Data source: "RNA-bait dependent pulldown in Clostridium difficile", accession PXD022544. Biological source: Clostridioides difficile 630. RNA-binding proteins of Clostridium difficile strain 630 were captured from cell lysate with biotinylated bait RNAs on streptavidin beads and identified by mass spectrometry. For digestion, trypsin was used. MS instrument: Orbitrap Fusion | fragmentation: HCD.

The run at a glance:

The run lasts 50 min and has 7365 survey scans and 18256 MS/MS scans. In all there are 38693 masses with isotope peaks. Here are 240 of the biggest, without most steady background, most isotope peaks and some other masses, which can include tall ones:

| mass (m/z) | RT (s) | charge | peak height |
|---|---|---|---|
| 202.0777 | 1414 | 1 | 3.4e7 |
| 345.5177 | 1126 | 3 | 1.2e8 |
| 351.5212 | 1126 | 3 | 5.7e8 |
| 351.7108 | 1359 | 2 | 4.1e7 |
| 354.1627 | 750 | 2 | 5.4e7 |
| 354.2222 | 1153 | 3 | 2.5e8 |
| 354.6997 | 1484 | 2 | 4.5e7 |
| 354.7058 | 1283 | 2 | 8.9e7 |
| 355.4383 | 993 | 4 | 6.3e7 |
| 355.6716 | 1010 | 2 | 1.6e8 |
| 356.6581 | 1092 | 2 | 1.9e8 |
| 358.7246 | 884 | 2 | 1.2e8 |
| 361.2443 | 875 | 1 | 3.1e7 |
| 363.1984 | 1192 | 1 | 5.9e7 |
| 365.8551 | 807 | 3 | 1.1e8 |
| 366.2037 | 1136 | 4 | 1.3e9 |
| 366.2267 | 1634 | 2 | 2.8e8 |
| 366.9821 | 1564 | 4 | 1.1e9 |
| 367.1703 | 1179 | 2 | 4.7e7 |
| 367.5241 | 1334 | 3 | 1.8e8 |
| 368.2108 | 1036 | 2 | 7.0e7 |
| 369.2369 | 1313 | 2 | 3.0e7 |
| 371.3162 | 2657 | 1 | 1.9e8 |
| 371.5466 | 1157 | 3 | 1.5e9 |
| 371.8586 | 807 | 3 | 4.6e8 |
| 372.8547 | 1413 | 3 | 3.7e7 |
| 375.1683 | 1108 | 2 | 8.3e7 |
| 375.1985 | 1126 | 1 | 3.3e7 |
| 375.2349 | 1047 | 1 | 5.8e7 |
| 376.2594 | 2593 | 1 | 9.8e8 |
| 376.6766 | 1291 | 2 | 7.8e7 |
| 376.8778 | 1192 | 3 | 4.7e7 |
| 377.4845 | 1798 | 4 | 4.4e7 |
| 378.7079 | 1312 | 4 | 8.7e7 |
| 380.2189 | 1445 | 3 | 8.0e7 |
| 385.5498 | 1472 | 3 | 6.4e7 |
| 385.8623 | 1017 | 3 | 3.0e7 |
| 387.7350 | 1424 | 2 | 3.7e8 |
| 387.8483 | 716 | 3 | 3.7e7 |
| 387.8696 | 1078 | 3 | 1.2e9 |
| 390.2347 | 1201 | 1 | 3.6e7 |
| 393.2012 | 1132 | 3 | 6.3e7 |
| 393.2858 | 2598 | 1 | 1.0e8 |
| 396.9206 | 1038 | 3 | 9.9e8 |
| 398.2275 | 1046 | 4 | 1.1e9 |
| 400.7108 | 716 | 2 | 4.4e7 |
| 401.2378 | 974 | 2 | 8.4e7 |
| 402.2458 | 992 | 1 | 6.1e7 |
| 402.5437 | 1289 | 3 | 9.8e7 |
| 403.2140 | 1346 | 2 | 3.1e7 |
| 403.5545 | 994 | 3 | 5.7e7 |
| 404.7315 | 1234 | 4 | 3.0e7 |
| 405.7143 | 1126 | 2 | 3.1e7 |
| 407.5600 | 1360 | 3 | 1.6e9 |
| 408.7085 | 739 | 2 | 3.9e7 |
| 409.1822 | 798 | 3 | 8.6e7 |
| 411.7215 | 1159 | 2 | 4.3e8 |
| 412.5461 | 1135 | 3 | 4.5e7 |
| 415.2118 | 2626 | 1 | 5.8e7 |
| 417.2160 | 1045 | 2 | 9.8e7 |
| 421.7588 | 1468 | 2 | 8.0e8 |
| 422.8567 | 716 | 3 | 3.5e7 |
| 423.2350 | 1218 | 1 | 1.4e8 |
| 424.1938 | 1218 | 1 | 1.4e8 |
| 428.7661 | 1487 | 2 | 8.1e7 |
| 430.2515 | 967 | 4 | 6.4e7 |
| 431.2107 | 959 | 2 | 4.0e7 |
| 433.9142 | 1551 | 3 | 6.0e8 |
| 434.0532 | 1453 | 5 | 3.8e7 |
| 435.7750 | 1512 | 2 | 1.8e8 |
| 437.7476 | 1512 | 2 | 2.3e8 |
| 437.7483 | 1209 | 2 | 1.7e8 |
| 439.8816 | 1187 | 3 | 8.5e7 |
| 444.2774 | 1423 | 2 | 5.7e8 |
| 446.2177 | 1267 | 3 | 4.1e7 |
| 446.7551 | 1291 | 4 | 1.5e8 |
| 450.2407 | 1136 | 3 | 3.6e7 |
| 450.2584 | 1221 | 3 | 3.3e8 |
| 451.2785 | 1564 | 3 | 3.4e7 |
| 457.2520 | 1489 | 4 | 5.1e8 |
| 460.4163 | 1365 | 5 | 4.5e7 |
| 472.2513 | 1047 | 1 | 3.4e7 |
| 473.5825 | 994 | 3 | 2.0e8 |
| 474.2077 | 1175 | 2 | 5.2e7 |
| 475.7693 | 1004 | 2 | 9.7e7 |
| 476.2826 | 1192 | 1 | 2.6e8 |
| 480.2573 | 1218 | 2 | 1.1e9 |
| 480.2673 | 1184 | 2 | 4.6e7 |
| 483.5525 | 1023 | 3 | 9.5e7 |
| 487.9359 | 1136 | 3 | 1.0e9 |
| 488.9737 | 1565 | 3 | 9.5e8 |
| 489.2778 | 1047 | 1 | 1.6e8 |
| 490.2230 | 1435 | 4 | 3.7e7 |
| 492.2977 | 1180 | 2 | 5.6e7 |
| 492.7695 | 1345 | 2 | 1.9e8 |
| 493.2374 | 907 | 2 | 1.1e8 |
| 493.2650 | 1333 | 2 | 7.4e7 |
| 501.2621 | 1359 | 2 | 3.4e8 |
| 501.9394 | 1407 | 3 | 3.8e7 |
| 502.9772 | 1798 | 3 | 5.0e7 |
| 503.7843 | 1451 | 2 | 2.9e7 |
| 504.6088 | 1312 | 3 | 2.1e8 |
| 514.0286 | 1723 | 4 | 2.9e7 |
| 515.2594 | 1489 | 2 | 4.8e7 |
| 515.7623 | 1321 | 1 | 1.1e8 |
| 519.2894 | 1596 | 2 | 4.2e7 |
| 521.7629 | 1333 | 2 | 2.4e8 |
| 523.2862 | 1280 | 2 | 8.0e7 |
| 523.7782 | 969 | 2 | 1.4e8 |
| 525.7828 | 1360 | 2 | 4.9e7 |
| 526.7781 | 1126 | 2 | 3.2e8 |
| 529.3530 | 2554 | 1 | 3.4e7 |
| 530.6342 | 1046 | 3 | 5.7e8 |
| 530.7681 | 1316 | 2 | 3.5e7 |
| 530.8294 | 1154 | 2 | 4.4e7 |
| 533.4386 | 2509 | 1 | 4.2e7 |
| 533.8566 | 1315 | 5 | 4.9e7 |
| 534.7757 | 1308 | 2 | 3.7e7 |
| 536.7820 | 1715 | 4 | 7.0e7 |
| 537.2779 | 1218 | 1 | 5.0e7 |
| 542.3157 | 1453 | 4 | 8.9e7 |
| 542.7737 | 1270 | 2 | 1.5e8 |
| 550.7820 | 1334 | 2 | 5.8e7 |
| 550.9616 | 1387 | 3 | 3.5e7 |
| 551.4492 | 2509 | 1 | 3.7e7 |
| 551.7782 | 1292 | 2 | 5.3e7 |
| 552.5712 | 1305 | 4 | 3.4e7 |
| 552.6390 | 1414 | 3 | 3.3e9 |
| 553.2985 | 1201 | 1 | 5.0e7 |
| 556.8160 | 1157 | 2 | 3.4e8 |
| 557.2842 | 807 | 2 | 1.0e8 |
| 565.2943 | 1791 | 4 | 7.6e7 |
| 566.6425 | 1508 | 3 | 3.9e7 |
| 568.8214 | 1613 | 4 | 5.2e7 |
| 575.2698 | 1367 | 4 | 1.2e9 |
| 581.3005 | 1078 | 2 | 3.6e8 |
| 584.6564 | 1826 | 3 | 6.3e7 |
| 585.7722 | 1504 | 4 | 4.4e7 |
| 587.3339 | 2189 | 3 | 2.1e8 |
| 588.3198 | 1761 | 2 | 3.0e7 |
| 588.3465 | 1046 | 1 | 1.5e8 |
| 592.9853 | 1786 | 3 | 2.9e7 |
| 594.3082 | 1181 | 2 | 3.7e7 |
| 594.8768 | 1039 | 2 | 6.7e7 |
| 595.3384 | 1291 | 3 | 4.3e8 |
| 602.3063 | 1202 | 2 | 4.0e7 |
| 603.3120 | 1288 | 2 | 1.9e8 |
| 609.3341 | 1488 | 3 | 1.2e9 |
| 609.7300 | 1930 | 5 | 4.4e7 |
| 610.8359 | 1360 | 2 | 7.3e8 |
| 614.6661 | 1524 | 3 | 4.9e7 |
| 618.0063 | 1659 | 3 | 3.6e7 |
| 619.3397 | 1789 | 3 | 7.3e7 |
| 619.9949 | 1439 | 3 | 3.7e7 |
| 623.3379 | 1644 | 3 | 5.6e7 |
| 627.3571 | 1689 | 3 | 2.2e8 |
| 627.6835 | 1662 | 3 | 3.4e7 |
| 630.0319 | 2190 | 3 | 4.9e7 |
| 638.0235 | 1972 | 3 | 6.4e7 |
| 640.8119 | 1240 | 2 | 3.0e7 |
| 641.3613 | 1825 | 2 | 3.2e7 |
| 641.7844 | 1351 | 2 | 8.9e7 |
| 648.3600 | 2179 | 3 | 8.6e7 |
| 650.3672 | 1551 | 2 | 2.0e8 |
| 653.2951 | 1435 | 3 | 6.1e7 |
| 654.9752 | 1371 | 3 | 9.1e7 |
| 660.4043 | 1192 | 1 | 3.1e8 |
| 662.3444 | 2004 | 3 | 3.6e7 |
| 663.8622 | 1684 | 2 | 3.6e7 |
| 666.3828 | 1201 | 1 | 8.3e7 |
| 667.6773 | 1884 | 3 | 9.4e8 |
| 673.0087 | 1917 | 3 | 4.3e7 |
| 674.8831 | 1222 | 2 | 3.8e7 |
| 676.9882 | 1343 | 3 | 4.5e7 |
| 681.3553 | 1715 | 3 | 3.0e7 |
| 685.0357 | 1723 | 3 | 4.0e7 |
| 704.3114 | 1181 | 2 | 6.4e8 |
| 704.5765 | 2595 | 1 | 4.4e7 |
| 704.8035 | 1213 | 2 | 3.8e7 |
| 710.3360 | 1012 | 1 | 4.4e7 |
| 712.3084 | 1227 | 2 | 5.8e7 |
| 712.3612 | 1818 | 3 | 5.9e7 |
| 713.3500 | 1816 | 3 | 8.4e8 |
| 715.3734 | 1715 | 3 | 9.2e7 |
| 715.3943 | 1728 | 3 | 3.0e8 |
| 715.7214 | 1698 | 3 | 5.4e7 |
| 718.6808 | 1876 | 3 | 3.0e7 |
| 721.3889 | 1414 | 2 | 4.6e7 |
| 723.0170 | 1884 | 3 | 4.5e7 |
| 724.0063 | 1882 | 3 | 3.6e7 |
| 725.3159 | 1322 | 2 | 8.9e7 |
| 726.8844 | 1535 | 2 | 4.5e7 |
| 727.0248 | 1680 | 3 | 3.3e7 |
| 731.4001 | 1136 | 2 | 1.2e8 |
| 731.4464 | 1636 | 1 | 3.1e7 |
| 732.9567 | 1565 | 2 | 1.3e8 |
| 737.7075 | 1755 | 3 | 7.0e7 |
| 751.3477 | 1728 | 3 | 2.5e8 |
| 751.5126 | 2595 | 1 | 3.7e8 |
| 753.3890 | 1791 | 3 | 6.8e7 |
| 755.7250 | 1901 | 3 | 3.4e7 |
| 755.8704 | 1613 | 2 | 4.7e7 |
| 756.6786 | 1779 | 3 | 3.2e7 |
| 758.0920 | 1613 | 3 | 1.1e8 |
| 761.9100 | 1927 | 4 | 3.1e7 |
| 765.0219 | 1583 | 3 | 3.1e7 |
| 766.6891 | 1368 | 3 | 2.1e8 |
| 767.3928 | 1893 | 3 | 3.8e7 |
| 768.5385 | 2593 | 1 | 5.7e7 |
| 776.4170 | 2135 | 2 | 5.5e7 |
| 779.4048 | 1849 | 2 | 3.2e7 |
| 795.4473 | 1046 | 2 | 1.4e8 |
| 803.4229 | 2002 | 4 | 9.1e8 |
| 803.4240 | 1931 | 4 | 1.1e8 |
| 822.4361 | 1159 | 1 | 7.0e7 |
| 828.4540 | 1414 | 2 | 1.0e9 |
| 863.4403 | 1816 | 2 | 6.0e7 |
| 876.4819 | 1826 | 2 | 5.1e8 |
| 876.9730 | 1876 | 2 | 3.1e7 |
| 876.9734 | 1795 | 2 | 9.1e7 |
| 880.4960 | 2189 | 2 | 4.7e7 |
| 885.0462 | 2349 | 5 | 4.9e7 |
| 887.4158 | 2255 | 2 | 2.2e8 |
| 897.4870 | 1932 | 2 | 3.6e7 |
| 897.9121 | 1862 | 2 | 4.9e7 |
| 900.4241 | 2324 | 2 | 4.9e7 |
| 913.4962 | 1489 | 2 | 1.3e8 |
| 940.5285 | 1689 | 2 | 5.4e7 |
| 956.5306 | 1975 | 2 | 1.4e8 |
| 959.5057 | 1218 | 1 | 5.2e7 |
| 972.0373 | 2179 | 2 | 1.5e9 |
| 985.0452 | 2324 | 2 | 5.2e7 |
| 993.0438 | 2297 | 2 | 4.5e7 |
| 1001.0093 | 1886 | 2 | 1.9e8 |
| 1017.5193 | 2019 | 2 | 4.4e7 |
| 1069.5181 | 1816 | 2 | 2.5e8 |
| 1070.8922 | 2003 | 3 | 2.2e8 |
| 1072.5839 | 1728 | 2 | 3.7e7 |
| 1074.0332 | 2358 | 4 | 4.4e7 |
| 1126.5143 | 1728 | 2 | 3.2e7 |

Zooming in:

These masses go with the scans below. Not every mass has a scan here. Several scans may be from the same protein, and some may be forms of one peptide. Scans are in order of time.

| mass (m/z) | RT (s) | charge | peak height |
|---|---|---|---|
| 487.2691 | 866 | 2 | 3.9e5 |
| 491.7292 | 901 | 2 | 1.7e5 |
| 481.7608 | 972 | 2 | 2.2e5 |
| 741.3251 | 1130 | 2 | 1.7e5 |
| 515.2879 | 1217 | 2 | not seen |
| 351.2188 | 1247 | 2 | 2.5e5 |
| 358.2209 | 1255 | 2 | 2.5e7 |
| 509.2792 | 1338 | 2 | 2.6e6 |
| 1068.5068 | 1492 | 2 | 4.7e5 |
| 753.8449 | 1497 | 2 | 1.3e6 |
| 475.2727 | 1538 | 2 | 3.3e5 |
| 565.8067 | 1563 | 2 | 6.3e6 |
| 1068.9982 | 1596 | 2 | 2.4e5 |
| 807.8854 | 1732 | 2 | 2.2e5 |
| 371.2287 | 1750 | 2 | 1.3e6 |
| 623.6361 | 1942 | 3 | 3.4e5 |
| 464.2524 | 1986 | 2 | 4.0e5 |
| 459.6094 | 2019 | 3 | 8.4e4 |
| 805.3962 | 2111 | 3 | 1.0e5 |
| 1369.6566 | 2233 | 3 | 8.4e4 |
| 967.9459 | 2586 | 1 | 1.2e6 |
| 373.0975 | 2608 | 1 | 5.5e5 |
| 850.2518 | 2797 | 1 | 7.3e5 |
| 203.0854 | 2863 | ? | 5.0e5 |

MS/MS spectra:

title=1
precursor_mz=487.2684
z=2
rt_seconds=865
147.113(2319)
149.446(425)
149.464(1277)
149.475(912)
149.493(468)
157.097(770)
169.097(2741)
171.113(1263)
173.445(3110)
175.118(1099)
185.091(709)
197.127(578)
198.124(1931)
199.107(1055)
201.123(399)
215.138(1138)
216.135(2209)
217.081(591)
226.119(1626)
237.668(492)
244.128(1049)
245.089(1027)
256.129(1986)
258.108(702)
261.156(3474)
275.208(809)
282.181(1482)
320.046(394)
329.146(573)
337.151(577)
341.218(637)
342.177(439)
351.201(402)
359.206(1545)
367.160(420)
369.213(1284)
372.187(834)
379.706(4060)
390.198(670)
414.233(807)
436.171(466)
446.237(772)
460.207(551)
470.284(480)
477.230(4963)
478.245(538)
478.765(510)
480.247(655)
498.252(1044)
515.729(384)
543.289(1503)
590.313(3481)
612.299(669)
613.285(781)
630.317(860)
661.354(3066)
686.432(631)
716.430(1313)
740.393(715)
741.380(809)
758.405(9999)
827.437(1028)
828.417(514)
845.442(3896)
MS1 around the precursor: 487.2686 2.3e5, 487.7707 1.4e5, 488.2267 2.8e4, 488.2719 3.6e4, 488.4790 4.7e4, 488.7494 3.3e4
Fragment annotation: 758.41 (y7); 477.23 (y4); 379.71 (y7²⁺); 845.44 (y8); 590.31 (y5); 261.16 (y2); 661.35 (y6); 169.10 (PA internal); 147.11 (y1); 216.14 (b2); 256.13 (SPA internal); 198.12 (b2-H2O); 282.18 (PAI internal); 369.21 (SPAI internal); 199.11 (b2-NH3); 244.13 (y2-NH3); 372.19 (y3-H2O); 741.38 (y7-NH3); 157.10 (SP-CO internal); 740.39 (y7-H2O); 185.09 (SP internal); 390.20 (y3); 612.30 (PAISEN internal); 217.08 (SE internal); 460.21 (y4-NH3); 828.42 (y8-NH3); 201.12 (IS internal)
What it could be: {"KSPAISENK": 0.99}

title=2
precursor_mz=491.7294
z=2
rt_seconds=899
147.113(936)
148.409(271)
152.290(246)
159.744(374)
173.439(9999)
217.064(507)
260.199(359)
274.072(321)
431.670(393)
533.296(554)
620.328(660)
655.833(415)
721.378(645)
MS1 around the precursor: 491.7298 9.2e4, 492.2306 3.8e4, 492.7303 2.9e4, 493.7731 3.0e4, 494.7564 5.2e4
Fragment annotation: 147.11 (y1); 620.33 (y6); 721.38 (y7); 533.30 (y5); 260.20 (y2)
What it could be: {"M(ox)NTSGSEIK": 0.99}

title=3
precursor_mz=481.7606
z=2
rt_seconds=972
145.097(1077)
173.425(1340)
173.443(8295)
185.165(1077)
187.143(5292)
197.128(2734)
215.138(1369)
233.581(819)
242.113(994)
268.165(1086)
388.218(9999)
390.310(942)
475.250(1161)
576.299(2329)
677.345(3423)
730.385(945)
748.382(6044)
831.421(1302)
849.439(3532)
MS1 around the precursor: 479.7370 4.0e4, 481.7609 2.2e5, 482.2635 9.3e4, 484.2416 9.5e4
Fragment annotation: 388.22 (y4); 748.38 (y8); 187.14 (a2); 677.35 (y7); 197.13 (b2-H2O); 576.30 (y6); 215.14 (b2); 831.42 (y9-H2O); 475.25 (y5); 268.17 (b3-H2O); 242.11 (SPG internal)
What it could be: {"ITATTSPGSK": 0.99}

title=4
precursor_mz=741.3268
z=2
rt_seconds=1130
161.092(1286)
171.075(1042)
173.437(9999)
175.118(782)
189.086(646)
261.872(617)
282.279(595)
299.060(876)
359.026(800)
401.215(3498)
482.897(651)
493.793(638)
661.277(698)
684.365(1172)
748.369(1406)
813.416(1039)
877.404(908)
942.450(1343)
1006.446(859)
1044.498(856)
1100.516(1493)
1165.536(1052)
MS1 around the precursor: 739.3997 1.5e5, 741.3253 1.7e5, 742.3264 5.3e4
Fragment annotation: 401.22 (y3); 1100.52 (y10-CH4SO); 748.37 (y6); 942.45 (y8-CH4SO); 161.09 (a2); 684.37 (y6-CH4SO); 171.08 (b2-H2O); 877.40 (y7); 1006.45 (y8); 175.12 (y1); 189.09 (b2)
What it could be: {"TSEGTEETM(ox)VPER": 0.99}

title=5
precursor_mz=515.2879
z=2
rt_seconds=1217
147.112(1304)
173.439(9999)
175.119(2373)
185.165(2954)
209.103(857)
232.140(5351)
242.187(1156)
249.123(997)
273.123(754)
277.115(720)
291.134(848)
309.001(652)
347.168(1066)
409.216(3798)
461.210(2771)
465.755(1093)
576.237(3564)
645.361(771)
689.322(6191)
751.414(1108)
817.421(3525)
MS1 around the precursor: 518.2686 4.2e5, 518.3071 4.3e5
Fragment annotation: 689.32 (y6); 232.14 (y2); 409.22 (y7²⁺); 576.24 (y5); 817.42 (y7); 185.17 (a2); 461.21 (y4); 175.12 (y1); 242.19 (LK internal); 465.76 (y8²⁺); 347.17 (y3)
What it could be: {"VLKLDNN(deam)GR": 0.99}

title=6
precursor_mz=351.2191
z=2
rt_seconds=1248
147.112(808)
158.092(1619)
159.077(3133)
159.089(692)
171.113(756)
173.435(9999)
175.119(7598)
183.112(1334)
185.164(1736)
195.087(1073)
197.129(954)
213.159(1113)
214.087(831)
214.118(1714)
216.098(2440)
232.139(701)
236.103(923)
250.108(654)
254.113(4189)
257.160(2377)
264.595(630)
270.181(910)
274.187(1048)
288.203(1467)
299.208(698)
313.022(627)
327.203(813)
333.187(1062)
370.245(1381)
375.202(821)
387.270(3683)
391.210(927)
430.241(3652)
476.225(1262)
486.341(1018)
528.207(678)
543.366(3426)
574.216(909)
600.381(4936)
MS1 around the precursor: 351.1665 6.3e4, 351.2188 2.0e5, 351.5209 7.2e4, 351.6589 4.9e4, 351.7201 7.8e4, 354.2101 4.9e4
Fragment annotation: 175.12 (y1); 600.38 (y6); 387.27 (y3); 543.37 (y5); 159.08 (b2); 216.10 (b3); 257.16 (y2-NH3); 185.16 (VL-CO internal); 214.12 (GGV internal); 158.09 (y1-NH3); 370.25 (y3-NH3); 213.16 (VL internal); 274.19 (y2); 486.34 (y4); 270.18 (GVL internal); 327.20 (GGVL internal)
What it could be: {"TGGVLVR": 0.99}

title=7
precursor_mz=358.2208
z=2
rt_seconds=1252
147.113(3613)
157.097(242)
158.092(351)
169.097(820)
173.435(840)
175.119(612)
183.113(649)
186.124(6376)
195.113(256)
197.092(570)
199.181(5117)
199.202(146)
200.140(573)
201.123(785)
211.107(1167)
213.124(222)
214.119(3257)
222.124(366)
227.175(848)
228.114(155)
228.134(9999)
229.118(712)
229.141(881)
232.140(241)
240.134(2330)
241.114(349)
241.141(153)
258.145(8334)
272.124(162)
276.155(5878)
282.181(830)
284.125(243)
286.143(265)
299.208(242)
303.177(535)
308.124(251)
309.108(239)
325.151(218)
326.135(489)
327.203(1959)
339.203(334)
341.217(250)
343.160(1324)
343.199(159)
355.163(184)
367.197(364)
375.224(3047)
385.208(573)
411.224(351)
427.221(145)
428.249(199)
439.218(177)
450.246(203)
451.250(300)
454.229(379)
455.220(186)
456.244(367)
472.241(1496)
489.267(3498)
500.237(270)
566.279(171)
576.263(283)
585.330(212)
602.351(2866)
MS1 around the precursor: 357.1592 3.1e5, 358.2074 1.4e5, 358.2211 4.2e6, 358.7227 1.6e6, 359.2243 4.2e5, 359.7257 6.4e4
Fragment annotation: 228.13 (b3); 258.15 (y2-H2O); 276.16 (y2); 147.11 (y1); 375.22 (y3); 602.35 (y6); 327.20 (GGIV internal); 211.11 (VE-H2O internal); 201.12 (VE-CO internal); 229.12 (VE internal); 200.14 (a3); 341.22 (b4); 585.33 (y6-NH3)
What it could be: {"LGGIVEK": 0.60, "anything else": 0.40}

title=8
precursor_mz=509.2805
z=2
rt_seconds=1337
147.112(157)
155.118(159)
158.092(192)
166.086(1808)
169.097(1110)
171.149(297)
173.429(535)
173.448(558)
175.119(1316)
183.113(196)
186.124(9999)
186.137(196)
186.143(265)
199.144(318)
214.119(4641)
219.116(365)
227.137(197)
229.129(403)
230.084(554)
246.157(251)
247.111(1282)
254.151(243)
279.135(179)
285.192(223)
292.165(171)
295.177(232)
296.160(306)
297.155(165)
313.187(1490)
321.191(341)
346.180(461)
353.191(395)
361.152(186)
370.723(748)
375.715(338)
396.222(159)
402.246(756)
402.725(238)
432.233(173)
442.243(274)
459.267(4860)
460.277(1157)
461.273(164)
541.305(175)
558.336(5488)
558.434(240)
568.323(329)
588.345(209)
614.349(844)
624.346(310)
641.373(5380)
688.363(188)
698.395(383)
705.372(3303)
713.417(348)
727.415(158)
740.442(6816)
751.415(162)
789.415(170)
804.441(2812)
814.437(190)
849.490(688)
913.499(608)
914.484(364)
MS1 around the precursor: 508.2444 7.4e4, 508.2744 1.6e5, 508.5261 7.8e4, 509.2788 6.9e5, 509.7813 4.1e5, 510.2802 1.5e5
Fragment annotation: 186.12 (a2); 740.44 (y8-CH4SO); 558.34 (y6); 641.37 (y7-CH4SO); 459.27 (y5); 214.12 (b2); 705.37 (y7); 804.44 (y8); 313.19 (b3); 175.12 (y1); 247.11 (VM(ox) internal); 402.25 (y4); 370.72 (y8-CH4SO²⁺); 346.18 (VVM(ox) internal); 229.13 (y2-NH3); 353.19 (y7²⁺); 219.12 (VM(ox)-CO internal); 321.19 (y7-CH4SO²⁺); 199.14 (VV internal); 296.16 (b3-NH3); 171.15 (VV-CO internal); 442.24 (y5-NH3); 246.16 (y2); 402.73 (y8²⁺); 295.18 (b3-H2O); 285.19 (a3); 158.09 (y1-NH3); 361.15 (M(ox)VGG internal); 541.31 (y6-NH3); 396.22 (b4-CH4SO)
What it could be: {"NVVM(ox)VGGVAR": 0.99}

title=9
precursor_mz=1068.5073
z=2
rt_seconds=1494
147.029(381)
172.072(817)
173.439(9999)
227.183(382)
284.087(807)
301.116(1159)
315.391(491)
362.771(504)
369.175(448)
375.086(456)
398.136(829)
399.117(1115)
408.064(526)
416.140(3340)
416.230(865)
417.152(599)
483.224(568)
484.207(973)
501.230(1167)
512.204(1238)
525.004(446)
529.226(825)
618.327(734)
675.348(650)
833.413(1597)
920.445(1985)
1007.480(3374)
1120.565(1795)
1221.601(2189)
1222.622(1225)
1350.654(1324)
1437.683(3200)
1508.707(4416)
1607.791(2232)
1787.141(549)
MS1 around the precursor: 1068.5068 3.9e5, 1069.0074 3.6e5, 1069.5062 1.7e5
Fragment annotation: 1508.71 (y16); 1007.48 (y11); 416.14 (b4); 1437.68 (y15); 1607.79 (y17); 1221.60 (y13); 920.45 (y10); 1120.57 (y12); 833.41 (y9); 1350.65 (y14); 512.20 (b5-NH3); 501.23 (a5); 301.12 (b3); 399.12 (b4-NH3); 416.23 (y4); 398.14 (b4-H2O); 529.23 (b5); 172.07 (b2); 284.09 (b3-NH3); 618.33 (y6); 675.35 (y7)
What it could be: {"NGEDIVASETISSGTGTTGPSR": 0.99}

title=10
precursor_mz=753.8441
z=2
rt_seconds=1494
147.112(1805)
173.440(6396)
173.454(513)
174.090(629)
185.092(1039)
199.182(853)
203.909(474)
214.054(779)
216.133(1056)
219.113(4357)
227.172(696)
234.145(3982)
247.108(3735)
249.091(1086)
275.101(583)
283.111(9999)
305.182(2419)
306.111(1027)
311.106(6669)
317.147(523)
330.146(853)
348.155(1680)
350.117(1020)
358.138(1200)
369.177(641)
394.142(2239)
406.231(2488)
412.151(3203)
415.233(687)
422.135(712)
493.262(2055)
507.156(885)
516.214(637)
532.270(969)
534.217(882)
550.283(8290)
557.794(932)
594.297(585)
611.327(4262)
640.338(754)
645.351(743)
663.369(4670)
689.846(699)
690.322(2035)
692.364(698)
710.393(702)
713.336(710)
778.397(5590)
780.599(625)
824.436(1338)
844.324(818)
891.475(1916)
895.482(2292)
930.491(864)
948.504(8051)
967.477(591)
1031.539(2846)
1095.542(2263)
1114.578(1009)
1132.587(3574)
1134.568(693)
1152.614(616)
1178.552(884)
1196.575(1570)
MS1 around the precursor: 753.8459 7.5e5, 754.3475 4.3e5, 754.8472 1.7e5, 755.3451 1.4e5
Fragment annotation: 283.11 (a2); 550.28 (y6); 948.50 (y10); 311.11 (b2); 778.40 (y8); 663.37 (y7); 234.15 (y2); 247.11 (b2-CH4SO); 1132.59 (y12-CH4SO); 412.15 (b3); 1031.54 (y11-CH4SO); 406.23 (y4); 305.18 (y3); 1095.54 (y11); 394.14 (b3-H2O); 493.26 (y5); 891.48 (y9); 147.11 (y1); 348.16 (b3-CH4SO); 1196.58 (y12); 249.09 (TM(ox) internal); 216.13 (y2-H2O); 306.11 (TM(ox)G internal); 532.27 (y6-H2O); 930.49 (y10-H2O); 844.32 (b7); 645.35 (y7-H2O); 317.15 (GSTA internal)
What it could be: {"M(ox)YTM(ox)GLDIGSTASK": 0.99}

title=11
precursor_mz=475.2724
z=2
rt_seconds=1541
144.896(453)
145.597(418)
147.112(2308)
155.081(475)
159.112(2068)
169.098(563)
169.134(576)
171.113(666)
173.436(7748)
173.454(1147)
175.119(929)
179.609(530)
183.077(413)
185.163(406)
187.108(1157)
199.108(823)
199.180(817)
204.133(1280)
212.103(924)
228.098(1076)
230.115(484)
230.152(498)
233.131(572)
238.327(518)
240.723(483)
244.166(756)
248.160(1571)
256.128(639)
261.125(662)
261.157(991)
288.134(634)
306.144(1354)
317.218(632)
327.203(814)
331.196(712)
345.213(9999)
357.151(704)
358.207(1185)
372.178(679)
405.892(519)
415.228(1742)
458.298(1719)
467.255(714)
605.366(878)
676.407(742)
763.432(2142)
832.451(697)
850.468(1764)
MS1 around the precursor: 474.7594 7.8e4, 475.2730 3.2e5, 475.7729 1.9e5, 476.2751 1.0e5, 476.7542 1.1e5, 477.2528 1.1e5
Fragment annotation: 345.21 (y3); 147.11 (y1); 763.43 (y7); 159.11 (a2); 850.47 (y8); 458.30 (y4); 248.16 (y2); 306.14 (SAF internal); 187.11 (b2); 605.37 (y5); 199.11 (PT internal); 327.20 (y3-H2O); 676.41 (y6); 832.45 (y8-H2O); 171.11 (PT-CO internal); 256.13 (b3-H2O); 288.13 (SAF-H2O internal); 169.10 (b2-H2O); 230.15 (y2-H2O)
What it could be: {"VSSAFLPTK": 0.99}

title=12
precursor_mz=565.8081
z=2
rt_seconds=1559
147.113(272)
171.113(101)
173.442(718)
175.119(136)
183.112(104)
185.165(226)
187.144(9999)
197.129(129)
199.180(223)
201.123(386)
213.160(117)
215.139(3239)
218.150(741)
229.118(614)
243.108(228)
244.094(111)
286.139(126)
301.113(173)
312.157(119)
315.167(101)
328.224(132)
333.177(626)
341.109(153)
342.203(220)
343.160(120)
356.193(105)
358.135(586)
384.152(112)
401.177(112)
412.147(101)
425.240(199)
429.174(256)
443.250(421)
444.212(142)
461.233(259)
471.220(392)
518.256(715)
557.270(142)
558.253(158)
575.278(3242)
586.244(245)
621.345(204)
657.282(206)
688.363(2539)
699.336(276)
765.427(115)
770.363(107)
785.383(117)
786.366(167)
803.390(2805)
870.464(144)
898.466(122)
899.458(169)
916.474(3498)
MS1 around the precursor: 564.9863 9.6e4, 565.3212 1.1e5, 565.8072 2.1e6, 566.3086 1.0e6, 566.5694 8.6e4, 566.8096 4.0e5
Fragment annotation: 187.14 (a2); 916.47 (y9); 575.28 (y6); 215.14 (b2); 803.39 (y8); 688.36 (y7); 218.15 (y2); 518.26 (y5); 333.18 (y3); 229.12 (ID internal); 358.14 (GGQD internal); 443.25 (b4); 201.12 (y2-NH3); 147.11 (y1); 461.23 (y4); 243.11 (GGQ internal); 342.20 (IID internal); 425.24 (b4-H2O); 301.11 (GQD internal); 786.37 (y8-NH3); 558.25 (y6-NH3); 557.27 (y6-H2O); 444.21 (y4-NH3); 328.22 (b3); 197.13 (b2-H2O); 286.14 (DIG internal); 898.47 (y9-H2O); 343.16 (DIGG internal); 785.38 (y8-H2O); 244.09 (QD internal); 356.19 (IGGQ internal); 171.11 (IG internal); 315.17 (y3-H2O)
What it could be: {"TIIDIGGQDAK": 0.99}

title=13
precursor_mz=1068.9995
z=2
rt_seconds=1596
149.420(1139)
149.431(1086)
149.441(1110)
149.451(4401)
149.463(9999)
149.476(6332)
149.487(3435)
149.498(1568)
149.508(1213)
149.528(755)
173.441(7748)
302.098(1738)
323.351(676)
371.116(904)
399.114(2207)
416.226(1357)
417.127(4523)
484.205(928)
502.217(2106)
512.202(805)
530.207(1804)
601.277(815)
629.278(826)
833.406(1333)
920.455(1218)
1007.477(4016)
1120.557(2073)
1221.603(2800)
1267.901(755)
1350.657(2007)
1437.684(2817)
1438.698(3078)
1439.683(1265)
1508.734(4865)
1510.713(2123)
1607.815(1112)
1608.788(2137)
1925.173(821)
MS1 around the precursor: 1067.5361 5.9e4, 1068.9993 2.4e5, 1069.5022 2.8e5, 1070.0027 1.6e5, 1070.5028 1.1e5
Relative to scan 9, this peptide measures about 0.98 Da heavier. Recurring here: that scan's y10, y11, y12, y13, y14, y15, y16 and y17. Shifted by that mass: scan 9's b3 to 302.10, b4 to 417.13, b5 to 530.21.
Fragment annotation: 1508.73 (y16); 417.13 (b4); 1007.48 (y11); 1438.70 (y15 M+1); 1437.68 (y15); 1221.60 (y13); 399.11 (b4-H2O); 502.22 (a5); 1120.56 (y12); 1350.66 (y14); 530.21 (b5); 302.10 (b3); 416.23 (y4); 833.41 (y9); 920.46 (y10); 1607.82 (y17); 629.28 (b6); 512.20 (b5-H2O)
What it could be: {"N(deam)GEDIVASETISSGTGTTGPSR": 0.95}

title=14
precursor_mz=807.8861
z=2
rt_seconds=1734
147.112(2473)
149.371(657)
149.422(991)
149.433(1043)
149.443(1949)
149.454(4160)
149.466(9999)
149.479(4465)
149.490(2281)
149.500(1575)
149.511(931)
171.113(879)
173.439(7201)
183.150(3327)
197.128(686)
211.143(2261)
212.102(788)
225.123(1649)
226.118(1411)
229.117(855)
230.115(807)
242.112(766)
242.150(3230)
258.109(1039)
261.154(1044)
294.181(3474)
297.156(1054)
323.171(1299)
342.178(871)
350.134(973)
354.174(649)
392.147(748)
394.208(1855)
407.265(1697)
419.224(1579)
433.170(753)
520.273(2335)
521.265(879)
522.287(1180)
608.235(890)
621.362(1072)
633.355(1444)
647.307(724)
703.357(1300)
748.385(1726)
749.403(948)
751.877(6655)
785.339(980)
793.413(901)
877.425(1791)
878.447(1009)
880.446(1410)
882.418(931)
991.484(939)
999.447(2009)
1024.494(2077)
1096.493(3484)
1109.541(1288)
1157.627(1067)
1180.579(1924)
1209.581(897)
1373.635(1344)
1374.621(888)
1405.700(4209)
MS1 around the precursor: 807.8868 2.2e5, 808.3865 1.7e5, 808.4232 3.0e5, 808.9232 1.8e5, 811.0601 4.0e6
Fragment annotation: 242.15 (b2); 147.11 (y1); 520.27 (y5); 1024.49 (y9); 877.43 (y8); 748.39 (y7); 225.12 (b2-NH3); 419.22 (y4); 633.36 (y6); 1373.64 (y12); 261.15 (y2)
What it could be: {"IQEGYFEDITGTNK": 0.99}

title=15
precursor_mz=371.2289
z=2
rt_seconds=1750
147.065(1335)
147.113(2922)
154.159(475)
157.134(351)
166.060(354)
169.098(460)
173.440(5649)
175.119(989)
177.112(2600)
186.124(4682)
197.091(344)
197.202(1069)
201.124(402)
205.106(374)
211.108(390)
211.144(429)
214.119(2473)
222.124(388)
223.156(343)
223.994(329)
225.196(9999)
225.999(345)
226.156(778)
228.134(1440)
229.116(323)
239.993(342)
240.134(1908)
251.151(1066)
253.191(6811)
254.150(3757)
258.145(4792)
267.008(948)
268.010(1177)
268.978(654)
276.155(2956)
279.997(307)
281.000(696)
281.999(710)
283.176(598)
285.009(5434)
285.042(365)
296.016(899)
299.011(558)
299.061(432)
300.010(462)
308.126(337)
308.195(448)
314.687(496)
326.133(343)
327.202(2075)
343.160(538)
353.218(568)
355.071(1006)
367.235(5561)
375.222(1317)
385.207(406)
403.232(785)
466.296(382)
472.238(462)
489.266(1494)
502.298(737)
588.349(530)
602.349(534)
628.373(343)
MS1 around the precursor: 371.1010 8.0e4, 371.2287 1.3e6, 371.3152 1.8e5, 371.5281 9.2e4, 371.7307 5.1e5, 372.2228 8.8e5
Fragment annotation: 367.24 (b4); 258.15 (y2-H2O); 254.15 (b3); 276.16 (y2); 147.11 (y1); 327.20 (GGIV internal); 228.13 (GGI internal); 375.22 (y3); 226.16 (a3); 602.35 (y6); 466.30 (b5)
What it could be: {"(+26)-LGGIVEK": 0.90}

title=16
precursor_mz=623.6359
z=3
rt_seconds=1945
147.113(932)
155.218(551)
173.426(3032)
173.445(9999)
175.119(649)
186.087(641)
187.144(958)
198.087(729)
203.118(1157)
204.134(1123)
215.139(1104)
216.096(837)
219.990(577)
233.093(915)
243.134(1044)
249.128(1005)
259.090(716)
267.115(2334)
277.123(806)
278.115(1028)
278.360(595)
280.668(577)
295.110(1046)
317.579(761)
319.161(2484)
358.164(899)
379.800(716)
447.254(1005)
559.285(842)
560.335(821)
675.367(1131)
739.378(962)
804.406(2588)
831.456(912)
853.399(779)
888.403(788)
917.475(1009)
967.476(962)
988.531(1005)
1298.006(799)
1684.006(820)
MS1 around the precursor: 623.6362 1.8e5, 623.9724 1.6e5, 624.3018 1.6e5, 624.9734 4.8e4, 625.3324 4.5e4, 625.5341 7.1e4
Fragment annotation: 804.41 (y7); 319.16 (y3); 267.12 (a2); 675.37 (y6); 204.13 (y2); 295.11 (b2); 447.25 (y4); 988.53 (y9); 147.11 (y1); 559.29 (y10²⁺); 560.34 (y5); 888.40 (b8-CH4SO)
What it could be: {"M(ox)FNTIEEAIEDIKN(deam)GK": 0.99}

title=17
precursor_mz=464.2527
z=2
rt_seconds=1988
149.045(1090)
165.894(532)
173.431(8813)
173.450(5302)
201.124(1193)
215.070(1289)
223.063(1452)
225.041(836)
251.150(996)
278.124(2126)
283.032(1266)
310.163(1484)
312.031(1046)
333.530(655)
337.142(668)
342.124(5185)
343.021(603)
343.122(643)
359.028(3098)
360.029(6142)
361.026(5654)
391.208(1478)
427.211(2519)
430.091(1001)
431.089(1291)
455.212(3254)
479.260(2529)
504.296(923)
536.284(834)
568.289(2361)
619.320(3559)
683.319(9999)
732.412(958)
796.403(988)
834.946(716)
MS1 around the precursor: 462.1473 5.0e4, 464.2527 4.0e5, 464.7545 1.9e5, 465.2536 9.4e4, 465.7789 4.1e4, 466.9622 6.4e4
Fragment annotation: 683.32 (b6); 342.12 (b3); 619.32 (b6-CH4SO); 455.21 (b4); 479.26 (HLLD internal); 427.21 (a4); 568.29 (b5); 278.12 (b3-CH4SO); 391.21 (b4-CH4SO); 796.40 (b7); 504.30 (b5-CH4SO)
What it could be: {"M(ox)GHLLDII": 0.99}

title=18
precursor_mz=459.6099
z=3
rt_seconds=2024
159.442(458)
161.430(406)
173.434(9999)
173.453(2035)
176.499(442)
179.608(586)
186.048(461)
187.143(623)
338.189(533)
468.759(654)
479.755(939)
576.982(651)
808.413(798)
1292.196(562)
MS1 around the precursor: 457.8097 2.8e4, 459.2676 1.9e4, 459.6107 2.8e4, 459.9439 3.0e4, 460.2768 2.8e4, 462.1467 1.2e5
Fragment annotation: 808.41 (y6); 468.76 (y7²⁺); 338.19 (y2)
What it could be: {"IITIKDLIEYR": 0.85, "anything else": 0.15}

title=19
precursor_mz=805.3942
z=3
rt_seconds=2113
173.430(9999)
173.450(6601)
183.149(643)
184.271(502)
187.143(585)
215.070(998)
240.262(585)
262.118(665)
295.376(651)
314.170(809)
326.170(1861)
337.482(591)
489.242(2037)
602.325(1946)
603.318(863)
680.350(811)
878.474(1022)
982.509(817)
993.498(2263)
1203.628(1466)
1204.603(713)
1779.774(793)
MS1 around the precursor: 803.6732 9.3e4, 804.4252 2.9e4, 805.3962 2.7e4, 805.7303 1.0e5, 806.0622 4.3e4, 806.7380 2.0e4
Fragment annotation: 993.50 (y8); 489.24 (y4); 602.33 (y5); 326.17 (PLD internal); 1203.63 (y10); 878.47 (y7)
What it could be: {"M(ox)KYNNTSEINPLDYILGQER": 0.90}

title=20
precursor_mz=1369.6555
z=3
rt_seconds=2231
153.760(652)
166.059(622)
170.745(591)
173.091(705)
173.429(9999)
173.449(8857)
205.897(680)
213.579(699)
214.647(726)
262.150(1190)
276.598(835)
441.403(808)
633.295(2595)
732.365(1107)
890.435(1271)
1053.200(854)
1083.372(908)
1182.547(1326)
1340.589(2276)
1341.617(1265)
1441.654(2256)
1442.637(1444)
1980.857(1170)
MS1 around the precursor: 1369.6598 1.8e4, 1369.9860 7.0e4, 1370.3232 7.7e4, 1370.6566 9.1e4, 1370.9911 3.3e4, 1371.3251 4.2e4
Fragment annotation: none made
What it could be: none found

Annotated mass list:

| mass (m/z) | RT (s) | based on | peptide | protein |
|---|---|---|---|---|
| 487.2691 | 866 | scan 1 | KSPAISENK | cysK |
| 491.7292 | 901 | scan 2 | M(ox)NTSGSEIK | prs |
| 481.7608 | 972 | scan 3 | ITATTSPGSK | endopeptidase La (Q189A7) |
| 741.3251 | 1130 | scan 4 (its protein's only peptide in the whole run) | TSEGTEETM(ox)VPER | Phosphoenolpyruvate synthase (Q189C8) (rests on one peptide) |
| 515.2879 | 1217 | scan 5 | VLKLDNN(deam)GR | hadI |
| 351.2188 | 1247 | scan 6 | TGGVLVR | ribBA |
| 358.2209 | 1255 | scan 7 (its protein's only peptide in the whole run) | LGGIVEK (uncertain) | slpA, if the peptide is right (rests on one peptide) |
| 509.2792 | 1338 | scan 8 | NVVM(ox)VGGVAR | hadI |
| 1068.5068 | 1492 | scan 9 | NGEDIVASETISSGTGTTGPSR | hadI |
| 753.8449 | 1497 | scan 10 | M(ox)YTM(ox)GLDIGSTASK | hadI |
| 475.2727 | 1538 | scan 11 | VSSAFLPTK | ribBA |
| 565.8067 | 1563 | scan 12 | TIIDIGGQDAK | hadI |
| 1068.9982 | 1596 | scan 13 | N(deam)GEDIVASETISSGTGTTGPSR | hadI |
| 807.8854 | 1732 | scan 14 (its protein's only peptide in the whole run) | IQEGYFEDITGTNK | Uncharacterized protein (Q18AN7) (rests on one peptide) |
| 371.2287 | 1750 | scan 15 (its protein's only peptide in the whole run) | (+26)-LGGIVEK | slpA (rests on one peptide) |
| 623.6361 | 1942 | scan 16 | M(ox)FNTIEEAIEDIKN(deam)GK | ribBA |
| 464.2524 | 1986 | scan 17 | M(ox)GHLLDII | ribBA |
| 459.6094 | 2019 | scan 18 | IITIKDLIEYR | ribBA |
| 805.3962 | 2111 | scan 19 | M(ox)KYNNTSEINPLDYILGQER | endopeptidase La (Q189A7) |
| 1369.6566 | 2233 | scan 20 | unlabelled | - |
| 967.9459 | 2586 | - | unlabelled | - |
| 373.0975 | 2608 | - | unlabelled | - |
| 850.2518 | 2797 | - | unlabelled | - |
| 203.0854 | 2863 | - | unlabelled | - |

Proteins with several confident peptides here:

- Scans 3 and 19: 2 peptides of endopeptidase La (CD630_05640, Q189A7). These scans cover residues 1-20 and 550-559 of its 745 residues.
- Scans 5, 8, 9, 10, 12 and 13: 5 peptides of 2-hydroxyisocaproyl-CoA dehydratase activator (hadI, Q5U925). These scans cover residues 1-14, 20-41, 96-115 and 209-218 of its 266 residues.
- Scans 6, 11, 16, 17 and 18: 5 peptides of Riboflavin biosynthesis protein RibBA (ribBA, Q186Q4). These scans cover residues 1-16, 132-138, 187-197, 207-215 and 390-397 of its 397 residues.